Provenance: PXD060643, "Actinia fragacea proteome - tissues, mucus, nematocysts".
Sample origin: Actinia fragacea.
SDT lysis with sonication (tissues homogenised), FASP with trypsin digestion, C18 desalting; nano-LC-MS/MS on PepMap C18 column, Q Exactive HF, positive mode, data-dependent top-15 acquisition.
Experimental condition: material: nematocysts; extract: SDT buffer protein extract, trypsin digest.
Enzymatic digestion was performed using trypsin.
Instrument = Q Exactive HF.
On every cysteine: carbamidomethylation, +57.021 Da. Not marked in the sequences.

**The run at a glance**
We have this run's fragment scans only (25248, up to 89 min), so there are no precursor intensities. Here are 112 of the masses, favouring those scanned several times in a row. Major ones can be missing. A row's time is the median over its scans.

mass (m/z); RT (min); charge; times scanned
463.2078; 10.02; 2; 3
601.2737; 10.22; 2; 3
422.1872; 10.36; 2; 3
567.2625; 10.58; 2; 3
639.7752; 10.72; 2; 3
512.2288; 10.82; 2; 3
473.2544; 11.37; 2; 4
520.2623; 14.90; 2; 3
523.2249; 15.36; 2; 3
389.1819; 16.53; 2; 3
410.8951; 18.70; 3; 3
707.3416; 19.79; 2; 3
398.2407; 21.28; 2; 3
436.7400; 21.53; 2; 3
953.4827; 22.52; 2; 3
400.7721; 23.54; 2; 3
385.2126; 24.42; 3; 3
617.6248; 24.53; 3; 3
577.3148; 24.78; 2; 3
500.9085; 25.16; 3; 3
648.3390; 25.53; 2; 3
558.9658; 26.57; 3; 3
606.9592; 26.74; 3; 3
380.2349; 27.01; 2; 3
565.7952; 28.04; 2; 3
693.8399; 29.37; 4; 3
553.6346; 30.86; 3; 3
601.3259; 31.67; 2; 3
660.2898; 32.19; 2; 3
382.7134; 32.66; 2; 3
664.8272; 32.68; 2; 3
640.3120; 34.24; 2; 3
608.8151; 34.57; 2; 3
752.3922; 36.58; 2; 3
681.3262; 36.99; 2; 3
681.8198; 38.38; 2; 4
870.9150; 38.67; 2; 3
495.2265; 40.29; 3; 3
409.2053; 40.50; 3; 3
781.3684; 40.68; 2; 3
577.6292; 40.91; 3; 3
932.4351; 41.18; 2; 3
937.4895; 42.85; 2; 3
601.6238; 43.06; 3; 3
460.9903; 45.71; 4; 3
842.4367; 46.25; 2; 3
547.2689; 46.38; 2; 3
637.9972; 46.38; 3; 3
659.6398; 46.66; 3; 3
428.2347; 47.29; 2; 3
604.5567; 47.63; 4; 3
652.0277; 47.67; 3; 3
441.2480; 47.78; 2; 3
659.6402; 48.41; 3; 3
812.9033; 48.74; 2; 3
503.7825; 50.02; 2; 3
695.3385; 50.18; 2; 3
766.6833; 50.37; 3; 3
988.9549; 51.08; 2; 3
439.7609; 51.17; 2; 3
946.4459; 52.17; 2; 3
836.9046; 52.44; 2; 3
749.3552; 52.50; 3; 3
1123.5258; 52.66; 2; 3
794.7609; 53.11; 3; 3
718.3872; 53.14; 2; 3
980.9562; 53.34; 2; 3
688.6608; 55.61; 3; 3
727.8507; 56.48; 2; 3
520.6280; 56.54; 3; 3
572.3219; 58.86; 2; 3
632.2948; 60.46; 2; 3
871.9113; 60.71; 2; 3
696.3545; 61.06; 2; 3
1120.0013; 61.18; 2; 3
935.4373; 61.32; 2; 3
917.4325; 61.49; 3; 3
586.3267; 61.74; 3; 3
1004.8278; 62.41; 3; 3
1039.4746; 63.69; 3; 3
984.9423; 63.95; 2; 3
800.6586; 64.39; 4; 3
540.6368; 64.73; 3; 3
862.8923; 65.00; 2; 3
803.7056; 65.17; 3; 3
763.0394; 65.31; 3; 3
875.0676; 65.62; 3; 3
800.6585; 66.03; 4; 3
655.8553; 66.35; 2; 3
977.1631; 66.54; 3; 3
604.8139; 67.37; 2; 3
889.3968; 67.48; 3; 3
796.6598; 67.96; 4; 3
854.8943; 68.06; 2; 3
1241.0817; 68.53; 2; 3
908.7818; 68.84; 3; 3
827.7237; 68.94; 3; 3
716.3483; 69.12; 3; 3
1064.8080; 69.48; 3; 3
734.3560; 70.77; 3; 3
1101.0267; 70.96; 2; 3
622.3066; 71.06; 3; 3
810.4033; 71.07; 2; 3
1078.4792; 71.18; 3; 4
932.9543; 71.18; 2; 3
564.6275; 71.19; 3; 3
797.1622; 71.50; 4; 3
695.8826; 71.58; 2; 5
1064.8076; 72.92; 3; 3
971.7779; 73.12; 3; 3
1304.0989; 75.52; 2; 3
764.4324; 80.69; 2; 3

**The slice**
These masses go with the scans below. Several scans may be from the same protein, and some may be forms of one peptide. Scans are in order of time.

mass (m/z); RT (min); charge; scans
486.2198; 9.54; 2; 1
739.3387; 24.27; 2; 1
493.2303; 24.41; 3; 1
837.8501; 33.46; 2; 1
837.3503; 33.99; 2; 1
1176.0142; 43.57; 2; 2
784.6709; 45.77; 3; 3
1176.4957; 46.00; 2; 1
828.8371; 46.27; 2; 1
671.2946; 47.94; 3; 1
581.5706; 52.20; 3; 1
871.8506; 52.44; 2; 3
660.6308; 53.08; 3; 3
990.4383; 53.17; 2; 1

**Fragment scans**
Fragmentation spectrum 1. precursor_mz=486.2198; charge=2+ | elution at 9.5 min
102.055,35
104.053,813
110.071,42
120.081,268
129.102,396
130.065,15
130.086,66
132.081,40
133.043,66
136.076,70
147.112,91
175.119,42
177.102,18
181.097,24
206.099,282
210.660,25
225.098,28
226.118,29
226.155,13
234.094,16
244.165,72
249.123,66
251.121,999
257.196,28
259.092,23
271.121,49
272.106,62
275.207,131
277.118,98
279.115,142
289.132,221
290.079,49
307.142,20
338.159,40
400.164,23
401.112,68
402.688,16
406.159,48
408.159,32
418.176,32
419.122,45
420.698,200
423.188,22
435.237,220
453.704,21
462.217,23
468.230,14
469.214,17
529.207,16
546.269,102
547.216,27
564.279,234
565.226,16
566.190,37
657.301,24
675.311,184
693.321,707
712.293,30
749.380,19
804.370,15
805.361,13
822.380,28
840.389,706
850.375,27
Peak assignments: 147.112 y(1) +K | 275.207 y(2) +K | 435.237 y(3) +C | 564.279 y(4) +E | 693.321 y(5) +E | 840.389 y(6) +F | 420.698 y(6)^2+ | 279.115 b(2) +MF | 408.159 b(3) +E | 129.102 y(1)-H2O | 130.086 y(1)-NH3 | 257.196 y(2)-H2O | 546.269 y(4)-H2O | 675.311 y(5)-H2O | 338.159 y(5)-H2O^2+ | 822.380 y(6)-H2O | 251.121 a(2) | 249.123 internal-FE-CO | 259.092 internal-EE | 277.118 internal-FE | 289.132 internal-CK | 290.079 internal-EC | 400.164 internal-ECK-H2O | 401.112 internal-EEC-H2O | 406.159 internal-FEE | 418.176 internal-ECK | 419.122 internal-EEC | 547.216 internal-EECK | 566.190 internal-FEEC | 102.055 E immonium | 104.053 M immonium | 120.081 F immonium | 133.043 C(cam) immonium
Peptide call: MFEECKK
Reliability: 0.99

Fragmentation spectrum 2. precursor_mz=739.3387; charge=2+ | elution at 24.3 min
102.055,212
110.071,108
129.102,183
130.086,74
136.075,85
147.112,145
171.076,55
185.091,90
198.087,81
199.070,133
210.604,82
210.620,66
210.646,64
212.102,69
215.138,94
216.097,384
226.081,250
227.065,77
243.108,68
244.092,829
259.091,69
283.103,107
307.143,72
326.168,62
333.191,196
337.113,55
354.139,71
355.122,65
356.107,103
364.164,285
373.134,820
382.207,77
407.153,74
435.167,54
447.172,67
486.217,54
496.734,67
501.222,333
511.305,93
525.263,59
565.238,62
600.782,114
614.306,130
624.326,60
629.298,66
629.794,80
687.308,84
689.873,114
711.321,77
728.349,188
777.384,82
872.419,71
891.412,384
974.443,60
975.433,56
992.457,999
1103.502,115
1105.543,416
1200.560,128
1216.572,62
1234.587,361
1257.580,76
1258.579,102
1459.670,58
Peak assignments: 147.112 y(1) +K | 307.143 y(2) +C | 364.164 y(3) +G | 501.222 y(4) +H | 614.306 y(5) +L | 728.349 y(6) +N | 891.412 y(7) +Y | 992.457 y(8) +T | 496.734 y(8)^2+ | 1105.543 y(9) +I | 1234.587 y(10) +E | 244.092 b(2) +NE | 373.134 b(3) +E | 486.217 b(4) +I | 129.102 y(1)-H2O | 130.086 y(1)-NH3 | 711.321 y(6)-NH3 | 974.443 y(8)-H2O | 975.433 y(8)-NH3 | 1216.572 y(10)-H2O | 226.081 b(2)-H2O | 227.065 b(2)-NH3 | 355.122 b(3)-H2O | 356.107 b(3)-NH3 | 216.097 a(2) | 215.138 internal-IT | 259.091 internal-EE | 102.055 E immonium | 110.071 H immonium | 136.075 Y immonium
Peptide call: NEEITYNLHGCK
Reliability: 0.99

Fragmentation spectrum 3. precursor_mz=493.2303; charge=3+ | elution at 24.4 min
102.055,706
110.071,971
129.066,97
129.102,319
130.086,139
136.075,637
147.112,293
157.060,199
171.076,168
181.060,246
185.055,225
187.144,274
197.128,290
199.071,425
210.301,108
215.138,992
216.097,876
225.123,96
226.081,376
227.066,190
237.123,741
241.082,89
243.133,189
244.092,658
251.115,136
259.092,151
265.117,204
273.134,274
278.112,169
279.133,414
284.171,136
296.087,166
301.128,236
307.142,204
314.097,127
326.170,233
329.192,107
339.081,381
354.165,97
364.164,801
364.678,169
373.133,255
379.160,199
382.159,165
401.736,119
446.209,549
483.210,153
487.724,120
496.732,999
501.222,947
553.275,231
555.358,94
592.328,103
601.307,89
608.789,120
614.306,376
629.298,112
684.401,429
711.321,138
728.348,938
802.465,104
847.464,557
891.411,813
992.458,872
The same neutral mass as scan 2, at another charge and at about the same time. Shared peaks include that scan's y(2), y(3), y(4), y(5), y(6), y(7), y(8) and y(8)^2+.
Peak assignments: 147.112 y(1) +K | 307.142 y(2) +C | 364.164 y(3) +G | 501.222 y(4) +H | 251.115 y(4)^2+ | 614.306 y(5) +L | 728.348 y(6) +N | 364.678 y(6)^2+ | 891.411 y(7) +Y | 446.209 y(7)^2+ | 992.458 y(8) +T | 496.732 y(8)^2+ | 553.275 y(9)^2+ +I | 244.092 b(2) +NE | 373.133 b(3) +E | 129.102 y(1)-H2O | 130.086 y(1)-NH3 | 483.210 y(4)-H2O | 711.321 y(6)-NH3 | 487.724 y(8)-H2O^2+ | 608.789 y(10)-H2O^2+ | 226.081 b(2)-H2O | 227.066 b(2)-NH3 | 216.097 a(2) | 187.144 internal-IT-CO | 197.128 internal-IT-H2O | 215.138 internal-IT | 225.123 internal-EI-H2O | 237.123 internal-TY-CO | 241.082 internal-EE-H2O | 243.133 internal-EI | 259.092 internal-EE | 265.117 internal-TY | 278.112 internal-YN | 379.160 internal-TYN | 102.055 E immonium | 110.071 H immonium | 136.075 Y immonium
Peptide call: NEEITYNLHGCK
Reliability: 0.99

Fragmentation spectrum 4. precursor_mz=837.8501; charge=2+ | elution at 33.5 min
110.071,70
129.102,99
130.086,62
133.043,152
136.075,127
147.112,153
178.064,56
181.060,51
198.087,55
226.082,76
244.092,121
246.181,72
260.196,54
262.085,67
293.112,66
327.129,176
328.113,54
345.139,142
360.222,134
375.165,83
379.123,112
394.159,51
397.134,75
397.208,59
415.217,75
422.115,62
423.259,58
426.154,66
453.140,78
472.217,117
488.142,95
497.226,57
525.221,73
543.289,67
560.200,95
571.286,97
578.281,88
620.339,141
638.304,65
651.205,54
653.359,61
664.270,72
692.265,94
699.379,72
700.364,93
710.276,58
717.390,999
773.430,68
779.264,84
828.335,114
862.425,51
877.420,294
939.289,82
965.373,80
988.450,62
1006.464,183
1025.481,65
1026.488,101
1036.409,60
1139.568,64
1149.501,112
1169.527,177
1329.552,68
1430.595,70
Peak assignments: 147.112 y(1) +K | 246.181 y(2) +V | 360.222 y(3) +N | 620.339 y(5) +PY | 717.390 y(6) +P | 877.420 y(7) +C | 1006.464 y(8) +E | 1169.527 y(9) +Y | 1329.552 y(10) +C | 1430.595 y(11) +T | 244.092 b(2) +QD | 345.139 b(3) +T | 129.102 y(1)-H2O | 130.086 y(1)-NH3 | 700.364 y(6)-NH3 | 988.450 y(8)-H2O | 226.082 b(2)-H2O | 327.129 b(3)-H2O | 328.113 b(3)-NH3 | 488.142 b(4)-NH3 | 651.205 b(5)-NH3 | 779.264 b(6)-H2O | 939.289 b(7)-H2O | 828.335 parent-H2O^2+ | 262.085 internal-TC | 293.112 internal-YE | 375.165 internal-PYN | 453.140 internal-CYE | 472.217 internal-PPYN | 571.286 internal-PPYNV | 133.043 C(cam) immonium | 136.075 Y immonium
Peptide call: QDTCYECPPYNVK at M+1
Reliability: 0.99

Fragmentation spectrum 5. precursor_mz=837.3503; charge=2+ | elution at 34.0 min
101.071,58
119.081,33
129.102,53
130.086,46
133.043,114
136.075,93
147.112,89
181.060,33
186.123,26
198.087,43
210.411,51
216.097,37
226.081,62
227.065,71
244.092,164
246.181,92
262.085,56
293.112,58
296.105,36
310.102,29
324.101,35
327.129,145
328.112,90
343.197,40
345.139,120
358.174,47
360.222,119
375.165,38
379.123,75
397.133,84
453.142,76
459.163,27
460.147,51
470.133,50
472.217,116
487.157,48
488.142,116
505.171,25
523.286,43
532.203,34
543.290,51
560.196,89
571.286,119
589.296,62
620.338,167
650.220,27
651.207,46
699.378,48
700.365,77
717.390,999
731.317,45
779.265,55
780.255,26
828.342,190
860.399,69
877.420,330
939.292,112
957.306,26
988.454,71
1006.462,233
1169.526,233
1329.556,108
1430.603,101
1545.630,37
Peak assignments: 147.112 y(1) +K | 246.181 y(2) +V | 360.222 y(3) +N | 523.286 y(4) +Y | 620.338 y(5) +P | 717.390 y(6) +P | 877.420 y(7) +C | 1006.462 y(8) +E | 1169.526 y(9) +Y | 1329.556 y(10) +C | 1430.603 y(11) +T | 1545.630 y(12) +D | 244.092 b(2) +QD | 345.139 b(3) +T | 505.171 b(4) +C | 957.306 b(7) +YEC | 129.102 y(1)-H2O | 130.086 y(1)-NH3 | 343.197 y(3)-NH3 | 700.365 y(6)-NH3 | 860.399 y(7)-NH3 | 988.454 y(8)-H2O | 226.081 b(2)-H2O | 227.065 b(2)-NH3 | 327.129 b(3)-H2O | 328.112 b(3)-NH3 | 487.157 b(4)-H2O | 488.142 b(4)-NH3 | 650.220 b(5)-H2O | 651.207 b(5)-NH3 | 779.265 b(6)-H2O | 780.255 b(6)-NH3 | 939.292 b(7)-H2O | 101.071 a(1) | 216.097 a(2) | 828.342 parent-H2O^2+ | 262.085 internal-TC | 293.112 internal-YE | 296.105 internal-CY-CO | 324.101 internal-CY | 358.174 internal-PPY | 375.165 internal-PYN | 453.142 internal-CYE | 472.217 internal-PPYN | 571.286 internal-PPYNV | 133.043 C(cam) immonium | 136.075 Y immonium
Peptide call: QDTCYECPPYNVK
Reliability: 0.99

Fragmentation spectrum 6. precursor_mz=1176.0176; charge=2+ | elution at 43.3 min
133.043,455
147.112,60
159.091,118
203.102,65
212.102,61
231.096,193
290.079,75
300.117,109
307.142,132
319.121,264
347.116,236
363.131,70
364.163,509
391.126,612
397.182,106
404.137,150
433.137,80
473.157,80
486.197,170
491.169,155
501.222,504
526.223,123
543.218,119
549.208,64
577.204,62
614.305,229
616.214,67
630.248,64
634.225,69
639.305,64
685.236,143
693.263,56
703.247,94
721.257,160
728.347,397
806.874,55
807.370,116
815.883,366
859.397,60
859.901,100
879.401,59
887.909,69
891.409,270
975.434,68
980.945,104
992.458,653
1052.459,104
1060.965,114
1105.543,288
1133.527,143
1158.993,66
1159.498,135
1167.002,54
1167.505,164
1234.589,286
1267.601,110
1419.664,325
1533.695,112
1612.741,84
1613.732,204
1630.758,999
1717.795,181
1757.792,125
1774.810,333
Peak assignments: 147.112 y(1) +K | 307.142 y(2) +C | 364.163 y(3) +G | 501.222 y(4) +H | 614.305 y(5) +L | 728.347 y(6) +N | 891.409 y(7) +Y | 992.458 y(8) +T | 1105.543 y(9) +I | 1234.589 y(10) +E | 1419.664 y(12) +GQ | 1533.695 y(13) +N | 1630.758 y(14) +P | 815.883 y(14)^2+ | 1717.795 y(15) +S | 859.397 y(15)^2+ | 1774.810 y(16) +G | 887.909 y(16)^2+ | 980.945 y(17)^2+ +W | 1060.965 y(18)^2+ +C | 231.096 b(2) +TE | 391.126 b(3) +C | 577.204 b(4) +W | 634.225 b(5) +G | 721.257 b(6) +S | 975.434 y(8)-NH3 | 1612.741 y(14)-H2O | 1613.732 y(14)-NH3 | 806.874 y(14)-H2O^2+ | 807.370 y(14)-NH3^2+ | 1757.792 y(16)-NH3 | 879.401 y(16)-NH3^2+ | 1052.459 y(18)-NH3^2+ | 616.214 b(5)-H2O | 703.247 b(6)-H2O | 203.102 a(2) | 363.131 a(3) | 549.208 a(4) | 693.263 a(6) | 1167.002 parent-H2O^2+ | 1167.505 parent-NH3^2+ | 212.102 internal-PN | 290.079 internal-EC | 319.121 internal-CW-CO | 347.116 internal-CW | 397.182 internal-PNGQ | 404.137 internal-CWG | 491.169 internal-CWGS | 526.223 internal-PNGQE | 639.305 internal-PNGQEI | 133.043 C(cam) immonium | 159.091 W immonium | 859.901 y(15)^2+ iso1
Peptide call: TECWGSPNGQEITYNLHGCK
Reliability: 0.99

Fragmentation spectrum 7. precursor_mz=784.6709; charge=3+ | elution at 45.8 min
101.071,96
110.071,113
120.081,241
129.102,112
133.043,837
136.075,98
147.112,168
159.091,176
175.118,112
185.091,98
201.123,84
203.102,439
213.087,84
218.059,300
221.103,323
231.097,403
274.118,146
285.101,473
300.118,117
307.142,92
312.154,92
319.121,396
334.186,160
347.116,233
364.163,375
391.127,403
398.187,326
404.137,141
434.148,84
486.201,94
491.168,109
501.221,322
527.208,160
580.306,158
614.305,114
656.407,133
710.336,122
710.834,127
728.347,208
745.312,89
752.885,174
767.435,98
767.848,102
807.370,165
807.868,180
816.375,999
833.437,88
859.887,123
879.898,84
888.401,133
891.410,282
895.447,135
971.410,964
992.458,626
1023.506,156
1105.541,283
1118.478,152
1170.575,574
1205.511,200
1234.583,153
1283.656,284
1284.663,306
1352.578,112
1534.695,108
Against scan 6, this peptide measures about 0.97 Da heavier. Recurring here: scan 6's y(3), y(4), y(5), y(6), y(7), y(8), y(9) and y(10). Shifted by that mass, divided by the ion's charge: that scan's y(13) to 1534.695, y(14)^2+ to 816.375, y(15)^2+ to 859.887, y(16)^2+ to 888.401.
Peak assignments: 147.112 y(1) +K | 307.142 y(2) +C | 364.163 y(3) +G | 501.221 y(4) +H | 614.305 y(5) +L | 728.347 y(6) +N | 891.410 y(7) +Y | 992.458 y(8) +T | 1105.541 y(9) +I | 1234.583 y(10) +E | 710.336 y(12)^2+ +GQ | 1534.695 y(13) +N[+0.9840] | 767.848 y(13)^2+ | 816.375 y(14)^2+ +P | 859.887 y(15)^2+ +S | 888.401 y(16)^2+ +G | 231.097 b(2) +TE | 391.127 b(3) +C | 129.102 y(1)-H2O | 807.370 y(14)-H2O^2+ | 807.868 y(14)-NH3^2+ | 213.087 b(2)-H2O | 203.102 a(2) | 185.091 internal-SP | 218.059 internal-GC | 300.118 internal-SPN[+0.9840] | 319.121 internal-CW-CO | 347.116 internal-CW | 404.137 internal-CWG | 491.168 internal-CWGS | 527.208 internal-PN[+0.9840]GQE | 101.071 Q immonium | 110.071 H immonium | 133.043 C(cam) immonium | 136.075 Y immonium | 159.091 W immonium | 710.834 y(12)^2+ iso1
Peptide call: TECWGSPN[+0.9840]GQEITYNLHGCK
Reliability: 0.95

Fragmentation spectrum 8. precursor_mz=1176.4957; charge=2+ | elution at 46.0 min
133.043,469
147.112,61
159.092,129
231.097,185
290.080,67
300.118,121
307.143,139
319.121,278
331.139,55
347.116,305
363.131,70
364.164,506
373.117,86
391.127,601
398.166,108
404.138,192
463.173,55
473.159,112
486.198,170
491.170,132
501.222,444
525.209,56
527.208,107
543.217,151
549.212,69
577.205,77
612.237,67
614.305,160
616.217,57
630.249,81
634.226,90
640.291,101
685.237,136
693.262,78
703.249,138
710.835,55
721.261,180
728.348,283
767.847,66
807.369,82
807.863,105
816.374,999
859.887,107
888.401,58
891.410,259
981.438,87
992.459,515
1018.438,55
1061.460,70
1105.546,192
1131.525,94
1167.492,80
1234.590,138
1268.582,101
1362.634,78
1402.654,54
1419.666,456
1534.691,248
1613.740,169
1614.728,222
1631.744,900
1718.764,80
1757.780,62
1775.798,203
The same neutral mass as scan 7, at another charge and at about the same time. The peaks in common include that scan's y(8), y(9), y(10), y(13), y(13)^2+, y(14)^2+, y(15)^2+ and y(16)^2+.
Peak assignments: 147.112 y(1) +K | 307.143 y(2) +C | 364.164 y(3) +G | 501.222 y(4) +H | 614.305 y(5) +L | 728.348 y(6) +N | 891.410 y(7) +Y | 992.459 y(8) +T | 1105.546 y(9) +I | 1234.590 y(10) +E | 1362.634 y(11) +Q | 1419.666 y(12) +G | 1534.691 y(13) +N[+0.9840] | 767.847 y(13)^2+ | 1631.744 y(14) +P | 816.374 y(14)^2+ | 1718.764 y(15) +S | 859.887 y(15)^2+ | 1775.798 y(16) +G | 888.401 y(16)^2+ | 981.438 y(17)^2+ +W | 1061.460 y(18)^2+ +C | 231.097 b(2) +TE | 391.127 b(3) +C | 577.205 b(4) +W | 634.226 b(5) +G | 721.261 b(6) +S | 1613.740 y(14)-H2O | 1614.728 y(14)-NH3 | 807.369 y(14)-H2O^2+ | 807.863 y(14)-NH3^2+ | 1757.780 y(16)-H2O | 373.117 b(3)-H2O | 616.217 b(5)-H2O | 703.249 b(6)-H2O | 363.131 a(3) | 549.212 a(4) | 693.262 a(6) | 1167.492 parent-H2O^2+ | 290.080 internal-EC | 300.118 internal-SPN[+0.9840] | 319.121 internal-CW-CO | 331.139 internal-WGS | 347.116 internal-CW | 398.166 internal-PN[+0.9840]GQ | 404.138 internal-CWG | 491.170 internal-CWGS | 527.208 internal-PN[+0.9840]GQE | 640.291 internal-PN[+0.9840]GQEI | 133.043 C(cam) immonium | 159.092 W immonium
Peptide call: TECWGSPN[+0.9840]GQEITYNLHGCK
Reliability: 0.90

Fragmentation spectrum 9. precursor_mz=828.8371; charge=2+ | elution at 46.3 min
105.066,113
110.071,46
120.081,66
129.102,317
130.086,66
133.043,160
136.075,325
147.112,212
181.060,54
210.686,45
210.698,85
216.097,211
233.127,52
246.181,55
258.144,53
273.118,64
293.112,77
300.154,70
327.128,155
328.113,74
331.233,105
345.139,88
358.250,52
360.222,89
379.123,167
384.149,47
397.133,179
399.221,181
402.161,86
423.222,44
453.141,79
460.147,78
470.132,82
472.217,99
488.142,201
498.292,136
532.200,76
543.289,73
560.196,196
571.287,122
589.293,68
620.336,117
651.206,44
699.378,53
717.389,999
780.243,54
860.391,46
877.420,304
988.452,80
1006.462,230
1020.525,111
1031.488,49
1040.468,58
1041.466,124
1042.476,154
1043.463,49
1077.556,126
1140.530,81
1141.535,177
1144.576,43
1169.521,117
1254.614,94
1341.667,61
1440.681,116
Compared with scan 5, the neutral mass is about 17.03 Da lighter. The peaks in common include scan 5's y(1), y(2), y(3), y(5), y(6), y(7), y(8) and y(9). Shifted by that mass: scan 5's b(3) to 328.113, b(4) to 488.142.
Peak assignments: 147.112 y(1) +K | 246.181 y(2) +V | 360.222 y(3) +N | 620.336 y(5) +PY | 717.389 y(6) +P | 877.420 y(7) +C | 1006.462 y(8) +E | 1169.521 y(9) +Y | 328.113 b(3) +[-17.0265]-QDT | 488.142 b(4) +C | 651.206 b(5) +Y | 780.243 b(6) +E | 129.102 y(1)-H2O | 130.086 y(1)-NH3 | 860.391 y(7)-NH3 | 988.452 y(8)-H2O | 470.132 b(4)-H2O | 460.147 a(4) | 453.141 internal-CYE | 472.217 internal-PPYN | 571.287 internal-PPYNV | 133.043 C(cam) immonium | 136.075 Y immonium
Peptide call: [-17.0265]-QDTCYECPPYNVK
Reliability: 0.99
Apparently also in the isolation window: SQGEIVSCQEIFEK/2 at m/z 827.39, with 216.097 b(2) | 273.118 b(3) | 402.161 b(4) | 423.222 y(3) | 1040.468 y(8)

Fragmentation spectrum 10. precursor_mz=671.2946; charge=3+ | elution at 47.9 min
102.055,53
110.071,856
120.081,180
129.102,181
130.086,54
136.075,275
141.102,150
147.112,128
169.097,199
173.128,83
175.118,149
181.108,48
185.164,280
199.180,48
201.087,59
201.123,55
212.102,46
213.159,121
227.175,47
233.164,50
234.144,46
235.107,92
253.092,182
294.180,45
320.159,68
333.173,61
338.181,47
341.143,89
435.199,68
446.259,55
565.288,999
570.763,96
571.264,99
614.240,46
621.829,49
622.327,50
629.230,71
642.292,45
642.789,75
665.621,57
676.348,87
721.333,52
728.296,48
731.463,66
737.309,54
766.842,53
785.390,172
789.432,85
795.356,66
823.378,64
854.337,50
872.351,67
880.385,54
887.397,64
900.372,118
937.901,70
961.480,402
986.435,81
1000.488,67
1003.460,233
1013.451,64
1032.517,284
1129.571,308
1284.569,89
Peak assignments: 175.118 y(1) +R | 338.181 y(2) +Y | 785.390 y(6) | 1003.460 y(7) +W[+31.9898] | 570.763 y(8)^2+ +H | 1284.569 y(10) +GS | 642.789 y(10)^2+ | 880.385 y(15)^2+ | 937.901 y(16)^2+ +D | 253.092 b(2) +HD | 629.230 b(6) | 728.296 b(7) +V | 872.351 b(9) +GS | 614.240 b(11)^2+ +HW[+31.9898] | 986.435 y(7)-NH3 | 854.337 b(9)-H2O | 665.621 parent-NH3^3+ | 110.071 H immonium | 120.081 F immonium | 136.075 Y immonium | 571.264 y(8)^2+ iso1
Peptide call: HDDGFGVGSHW[+31.9898]SNFVYR
Reliability: 0.90

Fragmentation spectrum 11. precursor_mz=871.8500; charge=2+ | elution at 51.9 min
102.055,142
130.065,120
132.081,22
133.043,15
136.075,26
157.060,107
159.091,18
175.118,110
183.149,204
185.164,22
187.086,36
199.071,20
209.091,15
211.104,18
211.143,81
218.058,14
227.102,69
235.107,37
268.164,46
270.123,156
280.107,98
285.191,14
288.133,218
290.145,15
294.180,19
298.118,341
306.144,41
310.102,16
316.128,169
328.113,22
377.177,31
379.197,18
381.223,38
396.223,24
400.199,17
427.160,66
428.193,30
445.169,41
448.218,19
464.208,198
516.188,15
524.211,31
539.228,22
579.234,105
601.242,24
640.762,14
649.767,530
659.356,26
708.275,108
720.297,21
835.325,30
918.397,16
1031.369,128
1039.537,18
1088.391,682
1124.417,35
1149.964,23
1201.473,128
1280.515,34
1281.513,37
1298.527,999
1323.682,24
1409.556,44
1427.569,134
Peak assignments: 175.118 y(1) +R | 290.145 y(2) +D | 377.177 y(3) +S | 464.208 y(4) +S | 579.234 y(5) +D | 708.275 y(6) +E | 1031.369 y(8) +CY | 516.188 y(8)^2+ | 1088.391 y(9) +G | 1201.473 y(10) +L | 601.242 y(10)^2+ | 1298.527 y(11) +P | 649.767 y(11)^2+ | 1427.569 y(12) +E | 316.128 b(2) +EW | 445.169 b(3) +E | 1280.515 y(11)-H2O | 640.762 y(11)-H2O^2+ | 1409.556 y(12)-H2O | 298.118 b(2)-H2O | 427.160 b(3)-H2O | 524.211 b(4)-H2O | 102.055 a(1) | 288.133 a(2) | 183.149 internal-PL-CO | 209.091 internal-EP-H2O | 211.143 internal-PL | 218.058 internal-GC | 227.102 internal-EP | 268.164 internal-PLG | 428.193 internal-PLGC | 720.297 internal-PLGCYE | 133.043 C(cam) immonium | 136.075 Y immonium | 159.091 W immonium | 1281.513 y(11)-H2O iso1
Peptide call: EWEPLGCYEDSSDR
Reliability: 0.99

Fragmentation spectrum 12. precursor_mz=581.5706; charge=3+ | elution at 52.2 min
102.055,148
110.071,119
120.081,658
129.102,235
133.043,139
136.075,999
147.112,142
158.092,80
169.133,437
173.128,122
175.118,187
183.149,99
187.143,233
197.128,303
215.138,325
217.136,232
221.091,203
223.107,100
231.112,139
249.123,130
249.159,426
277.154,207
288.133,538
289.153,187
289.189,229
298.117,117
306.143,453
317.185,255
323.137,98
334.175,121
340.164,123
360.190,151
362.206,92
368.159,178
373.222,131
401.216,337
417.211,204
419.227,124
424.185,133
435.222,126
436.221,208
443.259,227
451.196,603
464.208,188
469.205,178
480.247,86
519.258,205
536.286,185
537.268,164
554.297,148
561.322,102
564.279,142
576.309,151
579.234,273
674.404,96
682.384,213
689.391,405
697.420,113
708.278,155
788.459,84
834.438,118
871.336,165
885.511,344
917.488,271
The same neutral mass as scan 11, in a different charge state and at about the same time. The peaks in common include scan 11's y(1), y(4), y(5) and y(6).
Peak assignments: 175.118 y(1) +R | 464.208 y(4) +SSD | 579.234 y(5) +D | 708.278 y(6) +E | 871.336 y(7) +Y | 158.092 y(1)-NH3 | 298.117 b(2)-H2O | 102.055 a(1) | 288.133 a(2) | 133.043 C(cam) immonium | 136.075 Y immonium
Peptide call: EWEPLGCYEDSSDR
Reliability: 0.90
Apparently also in the isolation window: SIRPLDTQCIIDSVK/3 at m/z 582.31, with 147.112 y(1) | 561.322 y(5) | 674.404 y(6) | 682.384 b(6) | 834.438 y(7)

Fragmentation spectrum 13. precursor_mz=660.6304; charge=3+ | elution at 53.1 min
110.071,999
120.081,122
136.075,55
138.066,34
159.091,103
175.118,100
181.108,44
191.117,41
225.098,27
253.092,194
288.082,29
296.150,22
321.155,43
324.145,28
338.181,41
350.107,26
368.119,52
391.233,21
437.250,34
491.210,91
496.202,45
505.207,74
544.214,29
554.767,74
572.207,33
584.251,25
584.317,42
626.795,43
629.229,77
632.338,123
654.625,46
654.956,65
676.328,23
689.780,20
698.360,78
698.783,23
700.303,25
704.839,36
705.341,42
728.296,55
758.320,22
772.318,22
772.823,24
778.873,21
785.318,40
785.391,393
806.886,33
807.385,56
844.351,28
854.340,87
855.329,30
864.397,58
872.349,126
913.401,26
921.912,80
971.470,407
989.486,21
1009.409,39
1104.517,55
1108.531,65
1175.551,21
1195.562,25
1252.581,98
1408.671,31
Relative to scan 10, the neutral mass is about 31.99 Da lighter. Recurring here: that scan's b(2), b(6), b(7), b(9), y(1), y(2) and y(6). Moved by the same mass, divided by the ion's charge: that scan's y(7) to 971.470, y(8)^2+ to 554.767, y(10) to 1252.581, y(10)^2+ to 626.795, y(15)^2+ to 864.397.
Peak assignments: 175.118 y(1) +R | 338.181 y(2) +Y | 437.250 y(3) +V | 584.317 y(4) +F | 698.360 y(5) +N | 785.391 y(6) +S | 971.470 y(7) +W | 1108.531 y(8) +H | 554.767 y(8)^2+ | 1195.562 y(9) +S | 1252.581 y(10) +G | 626.795 y(10)^2+ | 676.328 y(11)^2+ +V | 1408.671 y(12) +G | 704.839 y(12)^2+ | 806.886 y(14)^2+ +GF | 864.397 y(15)^2+ +D | 921.912 y(16)^2+ +D | 253.092 b(2) +HD | 368.119 b(3) +D | 572.207 b(5) +GF | 629.229 b(6) +G | 728.296 b(7) +V | 785.318 b(8) +G | 872.349 b(9) +S | 1009.409 b(10) +H | 505.207 b(10)^2+ | 698.783 b(13)^2+ +WSN | 772.318 b(14)^2+ +F | 321.155 y(2)-NH3 | 913.401 y(16)-NH3^2+ | 350.107 b(3)-H2O | 854.340 b(9)-H2O | 496.202 b(10)-H2O^2+ | 689.780 b(13)-H2O^2+ | 225.098 a(2) | 544.214 a(5) | 700.303 a(7) | 844.351 a(9) | 654.625 parent-H2O^3+ | 654.956 parent-NH3^3+ | 288.082 internal-DDG | 296.150 internal-HW-CO | 324.145 internal-HW | 110.071 H immonium | 120.081 F immonium | 136.075 Y immonium | 159.091 W immonium | 705.341 y(12)^2+ iso1 | 772.823 b(14)^2+ iso1 | 807.385 y(14)^2+ iso1
Peptide call: HDDGFGVGSHWSNFVYR
Reliability: 0.99

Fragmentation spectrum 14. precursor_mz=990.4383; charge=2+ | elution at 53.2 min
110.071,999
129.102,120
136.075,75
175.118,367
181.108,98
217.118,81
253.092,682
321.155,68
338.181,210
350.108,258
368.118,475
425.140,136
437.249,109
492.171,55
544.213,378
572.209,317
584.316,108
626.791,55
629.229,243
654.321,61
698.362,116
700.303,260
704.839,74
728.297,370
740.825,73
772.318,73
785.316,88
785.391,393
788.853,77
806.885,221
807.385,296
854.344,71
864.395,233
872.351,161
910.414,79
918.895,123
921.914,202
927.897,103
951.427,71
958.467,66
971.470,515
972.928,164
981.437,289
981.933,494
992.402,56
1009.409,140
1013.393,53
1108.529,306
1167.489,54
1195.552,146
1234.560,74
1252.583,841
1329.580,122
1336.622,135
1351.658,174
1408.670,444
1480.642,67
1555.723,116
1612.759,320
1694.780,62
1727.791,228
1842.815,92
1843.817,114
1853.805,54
The same neutral mass as scan 13, in a different charge state and at about the same time. Shared peaks include scan 13's y(9), y(10), y(10)^2+, y(12), y(12)^2+, y(14)^2+, y(15)^2+ and y(16)^2+.
Peak assignments: 175.118 y(1) +R | 338.181 y(2) +Y | 437.249 y(3) +V | 584.316 y(4) +F | 698.362 y(5) +N | 785.391 y(6) +S | 971.470 y(7) +W | 1108.529 y(8) +H | 1195.552 y(9) +S | 1252.583 y(10) +G | 626.791 y(10)^2+ | 1351.658 y(11) +V | 1408.670 y(12) +G | 704.839 y(12)^2+ | 1612.759 y(14) +GF | 806.885 y(14)^2+ | 1727.791 y(15) +D | 864.395 y(15)^2+ | 1842.815 y(16) +D | 921.914 y(16)^2+ | 253.092 b(2) +HD | 368.118 b(3) +D | 425.140 b(4) +G | 572.209 b(5) +F | 629.229 b(6) +G | 728.297 b(7) +V | 785.316 b(8) +G | 872.351 b(9) +S | 1009.409 b(10) +H | 772.318 b(14)^2+ | 321.155 y(2)-NH3 | 1234.560 y(10)-H2O | 350.108 b(3)-H2O | 854.344 b(9)-H2O | 544.213 a(5) | 700.303 a(7) | 981.437 parent-H2O^2+ | 981.933 parent-NH3^2+ | 110.071 H immonium | 136.075 Y immonium | 807.385 y(14)^2+ iso1 | 1843.817 y(16) iso1
Peptide call: HDDGFGVGSHWSNFVYR
Reliability: 0.99

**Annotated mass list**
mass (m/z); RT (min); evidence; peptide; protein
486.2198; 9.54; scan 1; MFEECKK; Uncharacterized protein LOC116289070 (A0A6P8H8J2)
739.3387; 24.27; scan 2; NEEITYNLHGCK; Uncharacterized protein LOC116289070 (A0A6P8H8J2)
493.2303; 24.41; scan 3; NEEITYNLHGCK; Uncharacterized protein LOC116289070 (A0A6P8H8J2)
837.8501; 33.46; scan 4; QDTCYECPPYNVK at M+1; Uncharacterized protein LOC116289070 (A0A6P8H8J2)
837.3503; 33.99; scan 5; QDTCYECPPYNVK; Uncharacterized protein LOC116289070 (A0A6P8H8J2)
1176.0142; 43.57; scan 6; TECWGSPNGQEITYNLHGCK; a variant or close relative of Uncharacterized protein LOC116289070 (A0A6P8H8J2)
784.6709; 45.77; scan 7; TECWGSPN[+0.9840]GQEITYNLHGCK; a variant or close relative of Uncharacterized protein LOC116289070 (A0A6P8H8J2)
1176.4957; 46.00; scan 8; TECWGSPN[+0.9840]GQEITYNLHGCK; a variant or close relative of Uncharacterized protein LOC116289070 (A0A6P8H8J2)
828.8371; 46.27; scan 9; [-17.0265]-QDTCYECPPYNVK; Uncharacterized protein LOC116289070 (A0A6P8H8J2)
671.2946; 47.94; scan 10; HDDGFGVGSHW[+31.9898]SNFVYR; Uncharacterized protein LOC116289070 (A0A6P8H8J2)
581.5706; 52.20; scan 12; EWEPLGCYEDSSDR; Uncharacterized protein LOC116289070 (A0A6P8H8J2)
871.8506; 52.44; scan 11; EWEPLGCYEDSSDR; Uncharacterized protein LOC116289070 (A0A6P8H8J2)
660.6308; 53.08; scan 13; HDDGFGVGSHWSNFVYR; Uncharacterized protein LOC116289070 (A0A6P8H8J2)
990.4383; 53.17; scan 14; HDDGFGVGSHWSNFVYR; Uncharacterized protein LOC116289070 (A0A6P8H8J2)

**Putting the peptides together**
- Scans 1, 2, 3, 4, 5, 6, 7, 8, 9, 10, 11, 12, 13 and 14: 6 peptides of Uncharacterized protein LOC116289070 (LOC116289070, A0A6P8H8J2, Actinia tenebrosa) or of its close relatives.